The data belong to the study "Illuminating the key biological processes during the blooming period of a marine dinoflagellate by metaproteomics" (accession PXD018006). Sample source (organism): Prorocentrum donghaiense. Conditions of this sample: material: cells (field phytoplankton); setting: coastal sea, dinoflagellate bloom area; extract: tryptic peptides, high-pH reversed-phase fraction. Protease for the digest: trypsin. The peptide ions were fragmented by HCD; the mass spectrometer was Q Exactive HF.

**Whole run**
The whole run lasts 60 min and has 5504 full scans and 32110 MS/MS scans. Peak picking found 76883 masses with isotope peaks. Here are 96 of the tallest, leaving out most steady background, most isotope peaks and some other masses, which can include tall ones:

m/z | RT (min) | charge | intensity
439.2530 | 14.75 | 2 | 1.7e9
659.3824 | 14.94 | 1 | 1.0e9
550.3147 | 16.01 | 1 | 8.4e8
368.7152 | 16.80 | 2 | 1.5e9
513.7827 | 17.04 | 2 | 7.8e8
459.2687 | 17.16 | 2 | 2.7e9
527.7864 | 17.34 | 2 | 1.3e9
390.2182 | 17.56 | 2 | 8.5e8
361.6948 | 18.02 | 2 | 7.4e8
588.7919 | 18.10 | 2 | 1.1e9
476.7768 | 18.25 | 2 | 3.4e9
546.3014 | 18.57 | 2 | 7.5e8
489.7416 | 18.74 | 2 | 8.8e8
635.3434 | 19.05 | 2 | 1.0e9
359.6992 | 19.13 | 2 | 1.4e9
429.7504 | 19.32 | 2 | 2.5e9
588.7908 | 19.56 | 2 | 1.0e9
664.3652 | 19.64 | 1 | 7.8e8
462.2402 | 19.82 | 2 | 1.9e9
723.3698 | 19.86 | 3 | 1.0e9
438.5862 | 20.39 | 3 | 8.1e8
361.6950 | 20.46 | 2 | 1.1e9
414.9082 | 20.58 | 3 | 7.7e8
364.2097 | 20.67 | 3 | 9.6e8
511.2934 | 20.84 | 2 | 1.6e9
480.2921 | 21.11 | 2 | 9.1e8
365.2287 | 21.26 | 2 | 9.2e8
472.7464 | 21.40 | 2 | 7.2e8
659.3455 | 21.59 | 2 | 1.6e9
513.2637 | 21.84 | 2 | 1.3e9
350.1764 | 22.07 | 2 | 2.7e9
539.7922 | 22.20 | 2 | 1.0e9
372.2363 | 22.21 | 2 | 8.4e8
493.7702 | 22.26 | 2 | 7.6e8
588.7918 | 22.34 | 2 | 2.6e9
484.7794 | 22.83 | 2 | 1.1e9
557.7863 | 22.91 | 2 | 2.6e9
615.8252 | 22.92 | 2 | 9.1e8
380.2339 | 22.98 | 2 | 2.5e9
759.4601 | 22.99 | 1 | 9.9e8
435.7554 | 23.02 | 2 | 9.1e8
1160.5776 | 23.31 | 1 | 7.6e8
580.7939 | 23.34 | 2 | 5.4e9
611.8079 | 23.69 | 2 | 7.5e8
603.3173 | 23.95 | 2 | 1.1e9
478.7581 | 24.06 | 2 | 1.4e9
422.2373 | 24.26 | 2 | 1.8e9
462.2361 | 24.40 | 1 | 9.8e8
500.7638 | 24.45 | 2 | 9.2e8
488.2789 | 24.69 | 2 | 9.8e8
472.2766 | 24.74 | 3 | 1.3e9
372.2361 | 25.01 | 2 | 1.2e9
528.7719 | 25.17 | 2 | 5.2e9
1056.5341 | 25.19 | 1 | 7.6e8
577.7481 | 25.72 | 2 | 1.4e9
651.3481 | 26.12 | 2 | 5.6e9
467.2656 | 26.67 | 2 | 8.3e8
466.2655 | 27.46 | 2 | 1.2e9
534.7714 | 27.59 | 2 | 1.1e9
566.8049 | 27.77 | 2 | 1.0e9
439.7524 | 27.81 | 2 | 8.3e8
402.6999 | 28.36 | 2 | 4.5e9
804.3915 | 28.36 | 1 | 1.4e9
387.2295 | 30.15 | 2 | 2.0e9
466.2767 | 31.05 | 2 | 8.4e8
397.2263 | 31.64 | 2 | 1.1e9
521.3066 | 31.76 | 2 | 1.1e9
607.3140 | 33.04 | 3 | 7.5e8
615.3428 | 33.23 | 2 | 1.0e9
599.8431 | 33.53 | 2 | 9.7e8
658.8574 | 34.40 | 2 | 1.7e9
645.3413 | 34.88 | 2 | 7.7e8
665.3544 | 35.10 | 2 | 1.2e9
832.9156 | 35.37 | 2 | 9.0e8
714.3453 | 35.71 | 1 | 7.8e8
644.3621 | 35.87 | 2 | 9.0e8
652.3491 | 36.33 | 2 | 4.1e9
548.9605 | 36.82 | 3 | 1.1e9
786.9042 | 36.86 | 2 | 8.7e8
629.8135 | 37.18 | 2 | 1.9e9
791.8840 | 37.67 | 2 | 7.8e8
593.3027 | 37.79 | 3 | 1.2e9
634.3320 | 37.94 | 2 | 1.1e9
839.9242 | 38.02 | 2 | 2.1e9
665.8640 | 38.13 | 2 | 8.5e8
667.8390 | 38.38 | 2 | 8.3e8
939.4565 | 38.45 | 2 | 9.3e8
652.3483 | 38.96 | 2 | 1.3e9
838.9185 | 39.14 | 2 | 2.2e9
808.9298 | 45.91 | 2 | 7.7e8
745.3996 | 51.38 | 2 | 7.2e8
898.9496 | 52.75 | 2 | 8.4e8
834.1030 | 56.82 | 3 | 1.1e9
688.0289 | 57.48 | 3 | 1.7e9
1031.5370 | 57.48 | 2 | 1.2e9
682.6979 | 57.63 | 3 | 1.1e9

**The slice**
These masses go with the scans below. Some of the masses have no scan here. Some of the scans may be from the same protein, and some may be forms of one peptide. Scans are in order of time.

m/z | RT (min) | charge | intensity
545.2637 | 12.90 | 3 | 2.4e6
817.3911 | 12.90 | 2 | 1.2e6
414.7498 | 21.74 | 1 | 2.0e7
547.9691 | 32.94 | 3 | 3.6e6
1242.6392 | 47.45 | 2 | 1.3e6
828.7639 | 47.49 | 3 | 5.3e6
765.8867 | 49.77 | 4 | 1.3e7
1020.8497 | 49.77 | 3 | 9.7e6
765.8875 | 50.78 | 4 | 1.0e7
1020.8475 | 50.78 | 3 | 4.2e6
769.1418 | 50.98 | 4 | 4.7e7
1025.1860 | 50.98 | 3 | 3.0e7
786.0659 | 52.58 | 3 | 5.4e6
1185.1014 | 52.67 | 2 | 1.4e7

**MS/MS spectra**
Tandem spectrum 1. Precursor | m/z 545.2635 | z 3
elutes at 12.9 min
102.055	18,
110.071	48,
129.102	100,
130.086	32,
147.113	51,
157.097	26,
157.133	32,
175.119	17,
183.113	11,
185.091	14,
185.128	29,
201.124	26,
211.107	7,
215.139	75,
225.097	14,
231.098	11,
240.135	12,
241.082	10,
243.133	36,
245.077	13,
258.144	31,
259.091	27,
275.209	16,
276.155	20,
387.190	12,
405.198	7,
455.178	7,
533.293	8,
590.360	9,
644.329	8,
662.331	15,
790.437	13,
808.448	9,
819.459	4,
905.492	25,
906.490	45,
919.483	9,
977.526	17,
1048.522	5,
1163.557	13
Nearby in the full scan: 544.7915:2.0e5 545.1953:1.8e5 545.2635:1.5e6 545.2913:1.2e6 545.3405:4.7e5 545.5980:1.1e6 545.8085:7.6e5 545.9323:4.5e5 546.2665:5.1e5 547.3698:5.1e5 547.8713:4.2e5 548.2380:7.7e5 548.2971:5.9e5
Fragment assignments:
  129.10 y1-H2O
  215.14 a2
  147.11 y1
  243.13 b2
  130.09 y1-NH3
  258.14 y2-H2O
  276.16 y2
  102.06 immonium E
  662.33 y5
  790.44 y6
  1163.56 y9
  387.19 y3-H2O
  919.48 y7
  644.33 y5-H2O
  533.29 y4
  405.20 y3
  1048.52 y8
Sequence: IEEVDEEKEKEEK, probability 99%
From: Histidine kinase/HSP90-like ATPase domain-containing protein (PCOR1329_LOCUS51559, A0ABN9UXP0, Prorocentrum cordatum)

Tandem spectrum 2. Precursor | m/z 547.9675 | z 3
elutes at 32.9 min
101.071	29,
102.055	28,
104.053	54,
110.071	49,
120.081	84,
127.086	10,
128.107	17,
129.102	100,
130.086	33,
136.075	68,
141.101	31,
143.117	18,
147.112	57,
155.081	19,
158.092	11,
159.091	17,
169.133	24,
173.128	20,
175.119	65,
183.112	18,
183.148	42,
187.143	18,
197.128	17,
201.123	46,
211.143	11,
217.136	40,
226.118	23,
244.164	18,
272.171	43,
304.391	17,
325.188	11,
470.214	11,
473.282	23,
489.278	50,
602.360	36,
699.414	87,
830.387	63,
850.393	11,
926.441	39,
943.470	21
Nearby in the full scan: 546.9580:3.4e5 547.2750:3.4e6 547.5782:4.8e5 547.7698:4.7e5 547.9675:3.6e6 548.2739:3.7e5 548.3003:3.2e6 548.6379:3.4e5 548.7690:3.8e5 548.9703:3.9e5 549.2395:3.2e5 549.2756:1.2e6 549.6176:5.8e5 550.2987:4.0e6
Fragment assignments:
  699.41 y6
  175.12 y1
  830.39 b8
  489.28 y4
  926.44 b9-NH3
  602.36 y5
  102.06 immonium E
  943.47 b9
  325.19 internal PLN
  158.09 y1-NH3
Sequence: KGVVDSEDLPLNISR, probability 90%
From: Histidine kinase/HSP90-like ATPase domain-containing protein (PCOR1329_LOCUS51559, A0ABN9UXP0, Prorocentrum cordatum)

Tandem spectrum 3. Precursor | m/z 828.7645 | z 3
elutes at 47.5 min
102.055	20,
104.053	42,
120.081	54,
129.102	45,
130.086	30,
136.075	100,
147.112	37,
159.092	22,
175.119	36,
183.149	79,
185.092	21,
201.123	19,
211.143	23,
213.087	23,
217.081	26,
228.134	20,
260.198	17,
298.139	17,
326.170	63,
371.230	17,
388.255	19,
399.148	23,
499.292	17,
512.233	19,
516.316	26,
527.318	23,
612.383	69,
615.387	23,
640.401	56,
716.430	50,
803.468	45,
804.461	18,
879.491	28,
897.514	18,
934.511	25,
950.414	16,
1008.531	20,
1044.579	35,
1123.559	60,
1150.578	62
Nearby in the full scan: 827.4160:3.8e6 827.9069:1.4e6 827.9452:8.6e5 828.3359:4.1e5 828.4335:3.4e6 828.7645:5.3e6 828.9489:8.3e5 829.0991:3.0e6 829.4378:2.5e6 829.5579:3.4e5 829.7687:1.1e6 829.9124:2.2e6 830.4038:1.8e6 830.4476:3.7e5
Fragment assignments:
  136.08 immonium Y
  183.15 internal PI-CO
  326.17 internal DPI
  1150.58 b10
  1123.56 y9
  640.40 b6
  716.43 y6
  803.47 b7
  129.10 y1-H2O
  104.05 immonium M
  147.11 y1
  130.09 y1-NH3
  879.49 y7
  217.08 internal TD
  516.32 y4
  934.51 b8
  527.32 b5
  615.39 y5
  211.14 internal PI
  213.09 internal DP
  185.09 internal DP-CO
  102.06 immonium E
  1008.53 y8
  228.13 internal VQ
  201.12 internal TV
  388.26 y3
  499.29 y4-NH3
  260.20 y2
  371.23 y3-NH3
Sequence: KGLEVLYMTDPIDEYTVQQLK at M+1, probability 99%
From: Histidine kinase/HSP90-like ATPase domain-containing protein (PCOR1329_LOCUS51559, A0ABN9UXP0, Prorocentrum cordatum)

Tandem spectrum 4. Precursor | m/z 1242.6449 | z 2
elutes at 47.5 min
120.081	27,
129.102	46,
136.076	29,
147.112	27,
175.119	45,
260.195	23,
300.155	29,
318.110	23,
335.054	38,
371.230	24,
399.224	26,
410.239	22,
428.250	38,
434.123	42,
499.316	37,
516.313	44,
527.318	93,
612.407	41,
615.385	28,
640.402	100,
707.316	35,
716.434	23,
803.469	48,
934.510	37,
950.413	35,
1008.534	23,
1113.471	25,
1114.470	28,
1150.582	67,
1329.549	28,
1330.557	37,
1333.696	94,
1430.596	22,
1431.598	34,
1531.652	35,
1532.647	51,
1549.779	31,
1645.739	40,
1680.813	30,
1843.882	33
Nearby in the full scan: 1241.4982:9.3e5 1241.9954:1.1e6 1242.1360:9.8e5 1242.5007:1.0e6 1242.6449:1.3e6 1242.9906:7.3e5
Fragment assignments:
  640.40 b6
  1333.70 y11
  527.32 b5
  1150.58 b10
  803.47 b7
  129.10 y1-H2O
  516.31 y4
  612.41 a6
  428.25 b4
  934.51 b8
  1843.88 y15
  1549.78 y13
  1680.81 y14
  136.08 immonium Y
  300.16 internal GLE
  615.39 y5
  147.11 y1
  399.22 internal GLEV
  371.23 y3-NH3
  1008.53 y8
  716.43 y6
  260.20 y2
  410.24 b4-H2O
Sequence: KGLEVLYMTDPIDEYTVQQLK at M+1, probability 99%
From: Histidine kinase/HSP90-like ATPase domain-containing protein (PCOR1329_LOCUS51559, A0ABN9UXP0, Prorocentrum cordatum)

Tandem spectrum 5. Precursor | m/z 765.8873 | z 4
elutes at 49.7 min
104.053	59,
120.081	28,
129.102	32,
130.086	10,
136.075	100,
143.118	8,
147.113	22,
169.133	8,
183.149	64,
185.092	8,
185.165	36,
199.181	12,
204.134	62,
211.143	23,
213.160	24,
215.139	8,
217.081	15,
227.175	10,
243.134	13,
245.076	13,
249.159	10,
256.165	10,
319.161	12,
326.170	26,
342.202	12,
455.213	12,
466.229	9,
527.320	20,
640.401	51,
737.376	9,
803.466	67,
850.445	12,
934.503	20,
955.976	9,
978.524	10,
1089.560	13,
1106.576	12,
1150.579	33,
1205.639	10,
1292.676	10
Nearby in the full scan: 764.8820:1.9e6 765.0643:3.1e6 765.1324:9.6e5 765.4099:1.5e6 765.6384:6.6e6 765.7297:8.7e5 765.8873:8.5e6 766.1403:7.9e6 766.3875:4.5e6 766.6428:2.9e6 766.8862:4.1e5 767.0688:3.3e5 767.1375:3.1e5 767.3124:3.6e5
Fragment assignments:
  136.08 immonium Y
  803.47 b7
  183.15 internal PI-CO
  204.13 y2
  104.05 immonium M
  640.40 b6
  185.17 internal VL-CO
  1150.58 b10
  129.10 y1-H2O
  120.08 immonium F
  326.17 internal DPI
  213.16 internal VL
  211.14 internal PI
  147.11 y1
  934.50 b8
  527.32 b5
  217.08 internal TD
  243.13 internal LE
  245.08 internal DE
  342.20 internal LEV
  455.21 internal PIDE
  319.16 y3
  1292.68 y11
  130.09 y1-NH3
  466.23 y4
  215.14 internal LE-CO
Sequence: KGLEVLYMTDPIDEYTVQQLKEFDGK at M+1, probability 85%
From: Histidine kinase/HSP90-like ATPase domain-containing protein (PCOR1329_LOCUS51559, A0ABN9UXP0, Prorocentrum cordatum)

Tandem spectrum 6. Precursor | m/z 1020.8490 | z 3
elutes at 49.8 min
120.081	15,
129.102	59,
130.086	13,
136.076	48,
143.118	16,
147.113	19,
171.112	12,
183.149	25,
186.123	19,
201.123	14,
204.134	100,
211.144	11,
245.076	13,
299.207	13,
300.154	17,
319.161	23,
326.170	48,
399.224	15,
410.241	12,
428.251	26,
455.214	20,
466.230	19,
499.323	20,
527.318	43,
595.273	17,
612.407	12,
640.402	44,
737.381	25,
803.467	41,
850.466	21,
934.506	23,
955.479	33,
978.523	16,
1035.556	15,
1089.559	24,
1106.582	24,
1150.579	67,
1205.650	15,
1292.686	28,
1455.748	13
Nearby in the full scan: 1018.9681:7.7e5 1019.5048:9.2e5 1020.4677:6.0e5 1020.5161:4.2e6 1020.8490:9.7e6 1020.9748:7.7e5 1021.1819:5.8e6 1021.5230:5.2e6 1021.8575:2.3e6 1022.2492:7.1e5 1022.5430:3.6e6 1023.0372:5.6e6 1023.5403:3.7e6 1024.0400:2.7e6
Fragment assignments:
  204.13 y2
  1150.58 b10
  129.10 y1-H2O
  326.17 internal DPI
  136.08 immonium Y
  640.40 b6
  527.32 b5
  803.47 b7
  955.48 y16++
  1292.69 y11
  428.25 b4
  183.15 internal PI-CO
  319.16 y3
  934.51 b8
  499.32 a5
  455.21 internal PIDE
  186.12 b2
  466.23 y4
  147.11 y1
  595.27 y5
  300.15 internal GLE
  143.12 internal GL-CO
  1035.56 b9
  120.08 immonium F
  399.22 internal GLEV
  201.12 internal TV
  1455.75 y12
  130.09 y1-NH3
  299.21 b3
  245.08 internal DE
  410.24 b4-H2O
  612.41 a6
  171.11 internal GL
  211.14 internal PI
Sequence: KGLEVLYMTDPIDEYTVQQLKEFDGK at M+1, probability 99%
From: Histidine kinase/HSP90-like ATPase domain-containing protein (PCOR1329_LOCUS51559, A0ABN9UXP0, Prorocentrum cordatum)

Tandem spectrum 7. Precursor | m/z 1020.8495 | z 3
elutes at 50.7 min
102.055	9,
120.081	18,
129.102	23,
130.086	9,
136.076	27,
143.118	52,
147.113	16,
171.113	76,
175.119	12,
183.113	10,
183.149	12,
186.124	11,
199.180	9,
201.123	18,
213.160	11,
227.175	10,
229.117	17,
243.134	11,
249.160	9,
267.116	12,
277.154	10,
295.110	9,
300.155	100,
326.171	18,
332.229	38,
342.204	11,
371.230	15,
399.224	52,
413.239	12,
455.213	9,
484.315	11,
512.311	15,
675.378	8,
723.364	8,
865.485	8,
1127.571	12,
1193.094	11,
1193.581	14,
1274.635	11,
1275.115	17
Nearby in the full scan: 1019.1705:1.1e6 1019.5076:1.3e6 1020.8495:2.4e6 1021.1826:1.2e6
Fragment assignments:
  300.16 b3
  171.11 b2
  143.12 a2
  399.22 b4
  332.23 y3
  136.08 immonium Y
  129.10 y1-H2O
  326.17 internal DPI
  120.08 immonium F
  201.12 internal TV
  229.12 internal EV
  147.11 y1
  512.31 b5
  371.23 a4
  1127.57 y19++
  267.12 internal YM-CO
  484.32 a5
  243.13 internal LE
  1274.64 y21++
  186.12 internal GK
  1193.09 y20++
  213.16 internal VL
  342.20 internal LEV
  183.11 internal TV-H2O
  277.15 internal LY
  130.09 y1-NH3
  102.06 immonium E
  249.16 internal LY-CO
  455.21 internal PIDE
  295.11 internal YM
  723.36 y6
  675.38 b6
Sequence: GLEVLYMTDPIDEYTVQQLKEFDGKK at M+1, probability 85%
From: Histidine kinase/HSP90-like ATPase domain-containing protein (PCOR1329_LOCUS51559, A0ABN9UXP0, Prorocentrum cordatum)

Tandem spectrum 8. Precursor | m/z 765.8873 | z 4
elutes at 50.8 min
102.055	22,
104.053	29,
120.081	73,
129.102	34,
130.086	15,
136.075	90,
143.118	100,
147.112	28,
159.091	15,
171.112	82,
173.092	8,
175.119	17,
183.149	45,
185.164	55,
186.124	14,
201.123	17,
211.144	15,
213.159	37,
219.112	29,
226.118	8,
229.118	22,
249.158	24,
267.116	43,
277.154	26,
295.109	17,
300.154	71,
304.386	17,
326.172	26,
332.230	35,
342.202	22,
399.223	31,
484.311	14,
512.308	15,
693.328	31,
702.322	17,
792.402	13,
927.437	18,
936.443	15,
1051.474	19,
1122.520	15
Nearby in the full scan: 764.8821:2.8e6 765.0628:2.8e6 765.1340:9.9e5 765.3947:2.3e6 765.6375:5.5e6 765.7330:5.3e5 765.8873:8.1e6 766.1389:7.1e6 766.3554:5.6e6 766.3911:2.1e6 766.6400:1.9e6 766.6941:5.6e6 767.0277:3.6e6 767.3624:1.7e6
Fragment assignments:
  143.12 a2
  136.08 immonium Y
  171.11 b2
  120.08 immonium F
  300.15 b3
  185.16 internal VL-CO
  183.15 internal PI-CO
  267.12 internal YM-CO
  213.16 internal VL
  332.23 y3
  129.10 y1-H2O
  399.22 b4
  104.05 immonium M
  147.11 y1
  326.17 internal DPI
  277.15 internal LY
  249.16 internal LY-CO
  102.06 immonium E
  342.20 internal LEV
  229.12 internal EV
  201.12 internal TV
  295.11 internal YM
  130.09 y1-NH3
  211.14 internal PI
  512.31 b5
  186.12 internal GK
  484.31 a5
Sequence: GLEVLYMTDPIDEYTVQQLKEFDGKK at M+1, probability 55%
From: Histidine kinase/HSP90-like ATPase domain-containing protein (PCOR1329_LOCUS51559, A0ABN9UXP0, Prorocentrum cordatum), if the peptide is right

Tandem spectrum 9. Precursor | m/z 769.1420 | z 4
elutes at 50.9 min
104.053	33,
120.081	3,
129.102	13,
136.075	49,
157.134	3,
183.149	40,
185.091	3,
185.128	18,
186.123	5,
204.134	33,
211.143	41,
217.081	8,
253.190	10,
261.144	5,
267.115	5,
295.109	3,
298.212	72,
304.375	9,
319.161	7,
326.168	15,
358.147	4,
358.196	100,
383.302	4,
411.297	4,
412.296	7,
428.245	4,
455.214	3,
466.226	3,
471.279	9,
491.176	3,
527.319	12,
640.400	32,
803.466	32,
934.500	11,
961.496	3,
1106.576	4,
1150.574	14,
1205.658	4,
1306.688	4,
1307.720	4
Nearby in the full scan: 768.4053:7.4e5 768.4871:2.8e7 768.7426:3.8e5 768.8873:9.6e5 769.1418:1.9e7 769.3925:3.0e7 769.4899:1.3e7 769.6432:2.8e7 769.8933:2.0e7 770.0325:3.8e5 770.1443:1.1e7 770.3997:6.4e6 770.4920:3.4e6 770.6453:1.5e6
Fragment assignments:
  136.08 immonium Y
  104.05 immonium M
  204.13 y2
  640.40 b6
  803.47 b7
  326.17 internal DPI
  1150.57 b10
  129.10 y1-H2O
  527.32 b5
  934.50 b8
  319.16 y3
  186.12 b2
  1306.69 y11
  1106.58 y9
  428.25 b4
  1205.66 y10
  120.08 immonium F
  466.23 y4
  455.21 internal PIDE
  961.50 y8-NH3
Sequence: KGLEVLYMTDPIDEYTVQQLKE(+14.02)FDGK, probability 50% / KGLEVLYMTDPIDEYTVQQLK(+14.02)EFDGK, probability 35%
Same sequence; the site is what is uncertain.
From: Histidine kinase/HSP90-like ATPase domain-containing protein (PCOR1329_LOCUS51559, A0ABN9UXP0, Prorocentrum cordatum)

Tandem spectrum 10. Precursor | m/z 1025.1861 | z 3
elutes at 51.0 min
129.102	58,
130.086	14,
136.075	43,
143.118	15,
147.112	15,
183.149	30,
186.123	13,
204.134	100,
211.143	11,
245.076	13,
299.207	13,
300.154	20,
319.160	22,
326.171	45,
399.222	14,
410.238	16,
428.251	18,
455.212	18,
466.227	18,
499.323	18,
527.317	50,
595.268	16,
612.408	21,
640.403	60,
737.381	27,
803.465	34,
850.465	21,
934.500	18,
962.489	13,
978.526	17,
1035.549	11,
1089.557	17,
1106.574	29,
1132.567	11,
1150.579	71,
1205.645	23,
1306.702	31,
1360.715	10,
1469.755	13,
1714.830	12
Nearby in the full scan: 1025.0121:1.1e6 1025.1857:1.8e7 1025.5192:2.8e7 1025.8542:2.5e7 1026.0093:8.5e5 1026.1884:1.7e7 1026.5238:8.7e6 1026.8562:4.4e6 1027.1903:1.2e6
Fragment assignments:
  204.13 y2
  1150.58 b10
  640.40 b6
  129.10 y1-H2O
  527.32 b5
  326.17 internal DPI
  136.08 immonium Y
  803.47 b7
  1306.70 y11
  183.15 internal PI-CO
  1106.57 y9
  737.38 y6
  1205.65 y10
  319.16 y3
  612.41 a6
  850.47 y7
  300.15 internal GLE
  499.32 a5
  934.50 b8
  455.21 internal PIDE
  466.23 y4
  428.25 b4
  978.53 y8
  1089.56 y9-NH3
  595.27 y5
  410.24 b4-H2O
  147.11 y1
  399.22 internal GLEV
  130.09 y1-NH3
  186.12 b2
  1469.76 y12
  299.21 b3
  962.49 y16++
  245.08 internal DE
  1132.57 b10-H2O
  1035.55 b9
  211.14 internal PI
  1360.72 b12
Sequence: KGLEVLYMTDPIDEYTVQQLK(+14.02)EFDGK, probability 85%
From: Histidine kinase/HSP90-like ATPase domain-containing protein (PCOR1329_LOCUS51559, A0ABN9UXP0, Prorocentrum cordatum)

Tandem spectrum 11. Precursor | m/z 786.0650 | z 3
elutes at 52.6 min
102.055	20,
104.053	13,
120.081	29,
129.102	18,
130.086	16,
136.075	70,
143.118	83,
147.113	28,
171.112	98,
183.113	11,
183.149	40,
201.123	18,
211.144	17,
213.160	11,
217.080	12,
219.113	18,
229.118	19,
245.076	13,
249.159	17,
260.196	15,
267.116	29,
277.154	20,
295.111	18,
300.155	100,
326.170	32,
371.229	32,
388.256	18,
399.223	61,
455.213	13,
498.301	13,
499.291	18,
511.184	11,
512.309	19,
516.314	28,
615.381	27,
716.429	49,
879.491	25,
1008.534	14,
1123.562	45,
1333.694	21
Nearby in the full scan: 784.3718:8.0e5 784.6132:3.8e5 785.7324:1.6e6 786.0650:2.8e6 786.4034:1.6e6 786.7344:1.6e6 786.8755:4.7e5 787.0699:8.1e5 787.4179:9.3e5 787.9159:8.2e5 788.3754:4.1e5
Fragment assignments:
  300.16 b3
  171.11 b2
  143.12 a2
  136.08 immonium Y
  399.22 b4
  716.43 y6
  1123.56 y9
  183.15 internal PI-CO
  371.23 y3-NH3
  326.17 internal DPI
  267.12 internal YM-CO
  147.11 y1
  516.31 y4
  615.38 y5
  879.49 y7
  1333.69 y11
  277.15 internal LY
  102.06 immonium E
  512.31 b5
  229.12 internal EV
  388.26 y3
  295.11 internal YM
  499.29 y4-NH3
  201.12 internal TV
  129.10 y1-H2O
  211.14 internal PI
  249.16 internal LY-CO
  130.09 y1-NH3
  260.20 y2
  1008.53 y8
  498.30 y4-H2O
  245.08 internal DE
  455.21 internal PIDE
  104.05 immonium M
  217.08 internal TD
  213.16 internal VL
  183.11 internal TV-H2O
  511.18 internal YMTD
Sequence: GLEVLYMTDPIDEYTVQQLK at M+1, probability 99%
From: Histidine kinase/HSP90-like ATPase domain-containing protein (PCOR1329_LOCUS51559, A0ABN9UXP0, Prorocentrum cordatum)

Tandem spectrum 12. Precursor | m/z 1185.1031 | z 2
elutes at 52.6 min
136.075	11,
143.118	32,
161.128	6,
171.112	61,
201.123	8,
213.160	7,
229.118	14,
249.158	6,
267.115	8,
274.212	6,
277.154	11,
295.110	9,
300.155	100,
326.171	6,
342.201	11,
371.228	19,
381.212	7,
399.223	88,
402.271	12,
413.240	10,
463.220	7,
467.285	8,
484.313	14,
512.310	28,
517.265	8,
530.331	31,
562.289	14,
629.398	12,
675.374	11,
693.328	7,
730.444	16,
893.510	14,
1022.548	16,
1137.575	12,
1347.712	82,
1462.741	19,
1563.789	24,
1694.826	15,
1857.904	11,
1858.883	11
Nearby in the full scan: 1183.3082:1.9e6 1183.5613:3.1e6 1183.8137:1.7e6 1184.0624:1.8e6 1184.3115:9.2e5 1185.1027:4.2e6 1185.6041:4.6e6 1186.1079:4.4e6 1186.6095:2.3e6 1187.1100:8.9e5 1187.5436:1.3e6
Fragment assignments: -
Sequence: none found

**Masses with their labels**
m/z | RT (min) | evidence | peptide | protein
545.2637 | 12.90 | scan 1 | IEEVDEEKEKEEK | Histidine kinase/HSP90-like ATPase domain-containing protein (A0ABN9UXP0)
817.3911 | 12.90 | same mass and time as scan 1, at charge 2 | IEEVDEEKEKEEK | Histidine kinase/HSP90-like ATPase domain-containing protein (A0ABN9UXP0)
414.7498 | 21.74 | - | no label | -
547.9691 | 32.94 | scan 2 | KGVVDSEDLPLNISR | Histidine kinase/HSP90-like ATPase domain-containing protein (A0ABN9UXP0)
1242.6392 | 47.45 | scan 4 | KGLEVLYMTDPIDEYTVQQLK at M+1 | Histidine kinase/HSP90-like ATPase domain-containing protein (A0ABN9UXP0)
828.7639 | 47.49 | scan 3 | KGLEVLYMTDPIDEYTVQQLK at M+1 | Histidine kinase/HSP90-like ATPase domain-containing protein (A0ABN9UXP0)
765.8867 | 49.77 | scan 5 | KGLEVLYMTDPIDEYTVQQLKEFDGK at M+1 | Histidine kinase/HSP90-like ATPase domain-containing protein (A0ABN9UXP0)
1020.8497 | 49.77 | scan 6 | KGLEVLYMTDPIDEYTVQQLKEFDGK at M+1 | Histidine kinase/HSP90-like ATPase domain-containing protein (A0ABN9UXP0)
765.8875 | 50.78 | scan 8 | GLEVLYMTDPIDEYTVQQLKEFDGKK at M+1 (uncertain) | Histidine kinase/HSP90-like ATPase domain-containing protein (A0ABN9UXP0), if the peptide is right
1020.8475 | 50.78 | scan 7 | GLEVLYMTDPIDEYTVQQLKEFDGKK at M+1 | Histidine kinase/HSP90-like ATPase domain-containing protein (A0ABN9UXP0)
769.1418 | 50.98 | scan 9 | KGLEVLYMTDPIDEYTVQQLKE(+14.02)FDGK (site uncertain) | Histidine kinase/HSP90-like ATPase domain-containing protein (A0ABN9UXP0)
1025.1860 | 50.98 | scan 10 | KGLEVLYMTDPIDEYTVQQLK(+14.02)EFDGK | Histidine kinase/HSP90-like ATPase domain-containing protein (A0ABN9UXP0)
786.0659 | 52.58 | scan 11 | GLEVLYMTDPIDEYTVQQLK at M+1 | Histidine kinase/HSP90-like ATPase domain-containing protein (A0ABN9UXP0)
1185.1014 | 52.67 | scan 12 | no label | -

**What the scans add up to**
- Scans 1, 2, 3, 4, 5, 6, 7, 9, 10 and 11: 6 peptides of Histidine kinase/HSP90-like ATPase domain-containing protein (PCOR1329_LOCUS51559, A0ABN9UXP0, Prorocentrum cordatum). These scans cover residues 240-252, 365-379 and 493-519 of its 709 residues. Scan 8 may belong here too.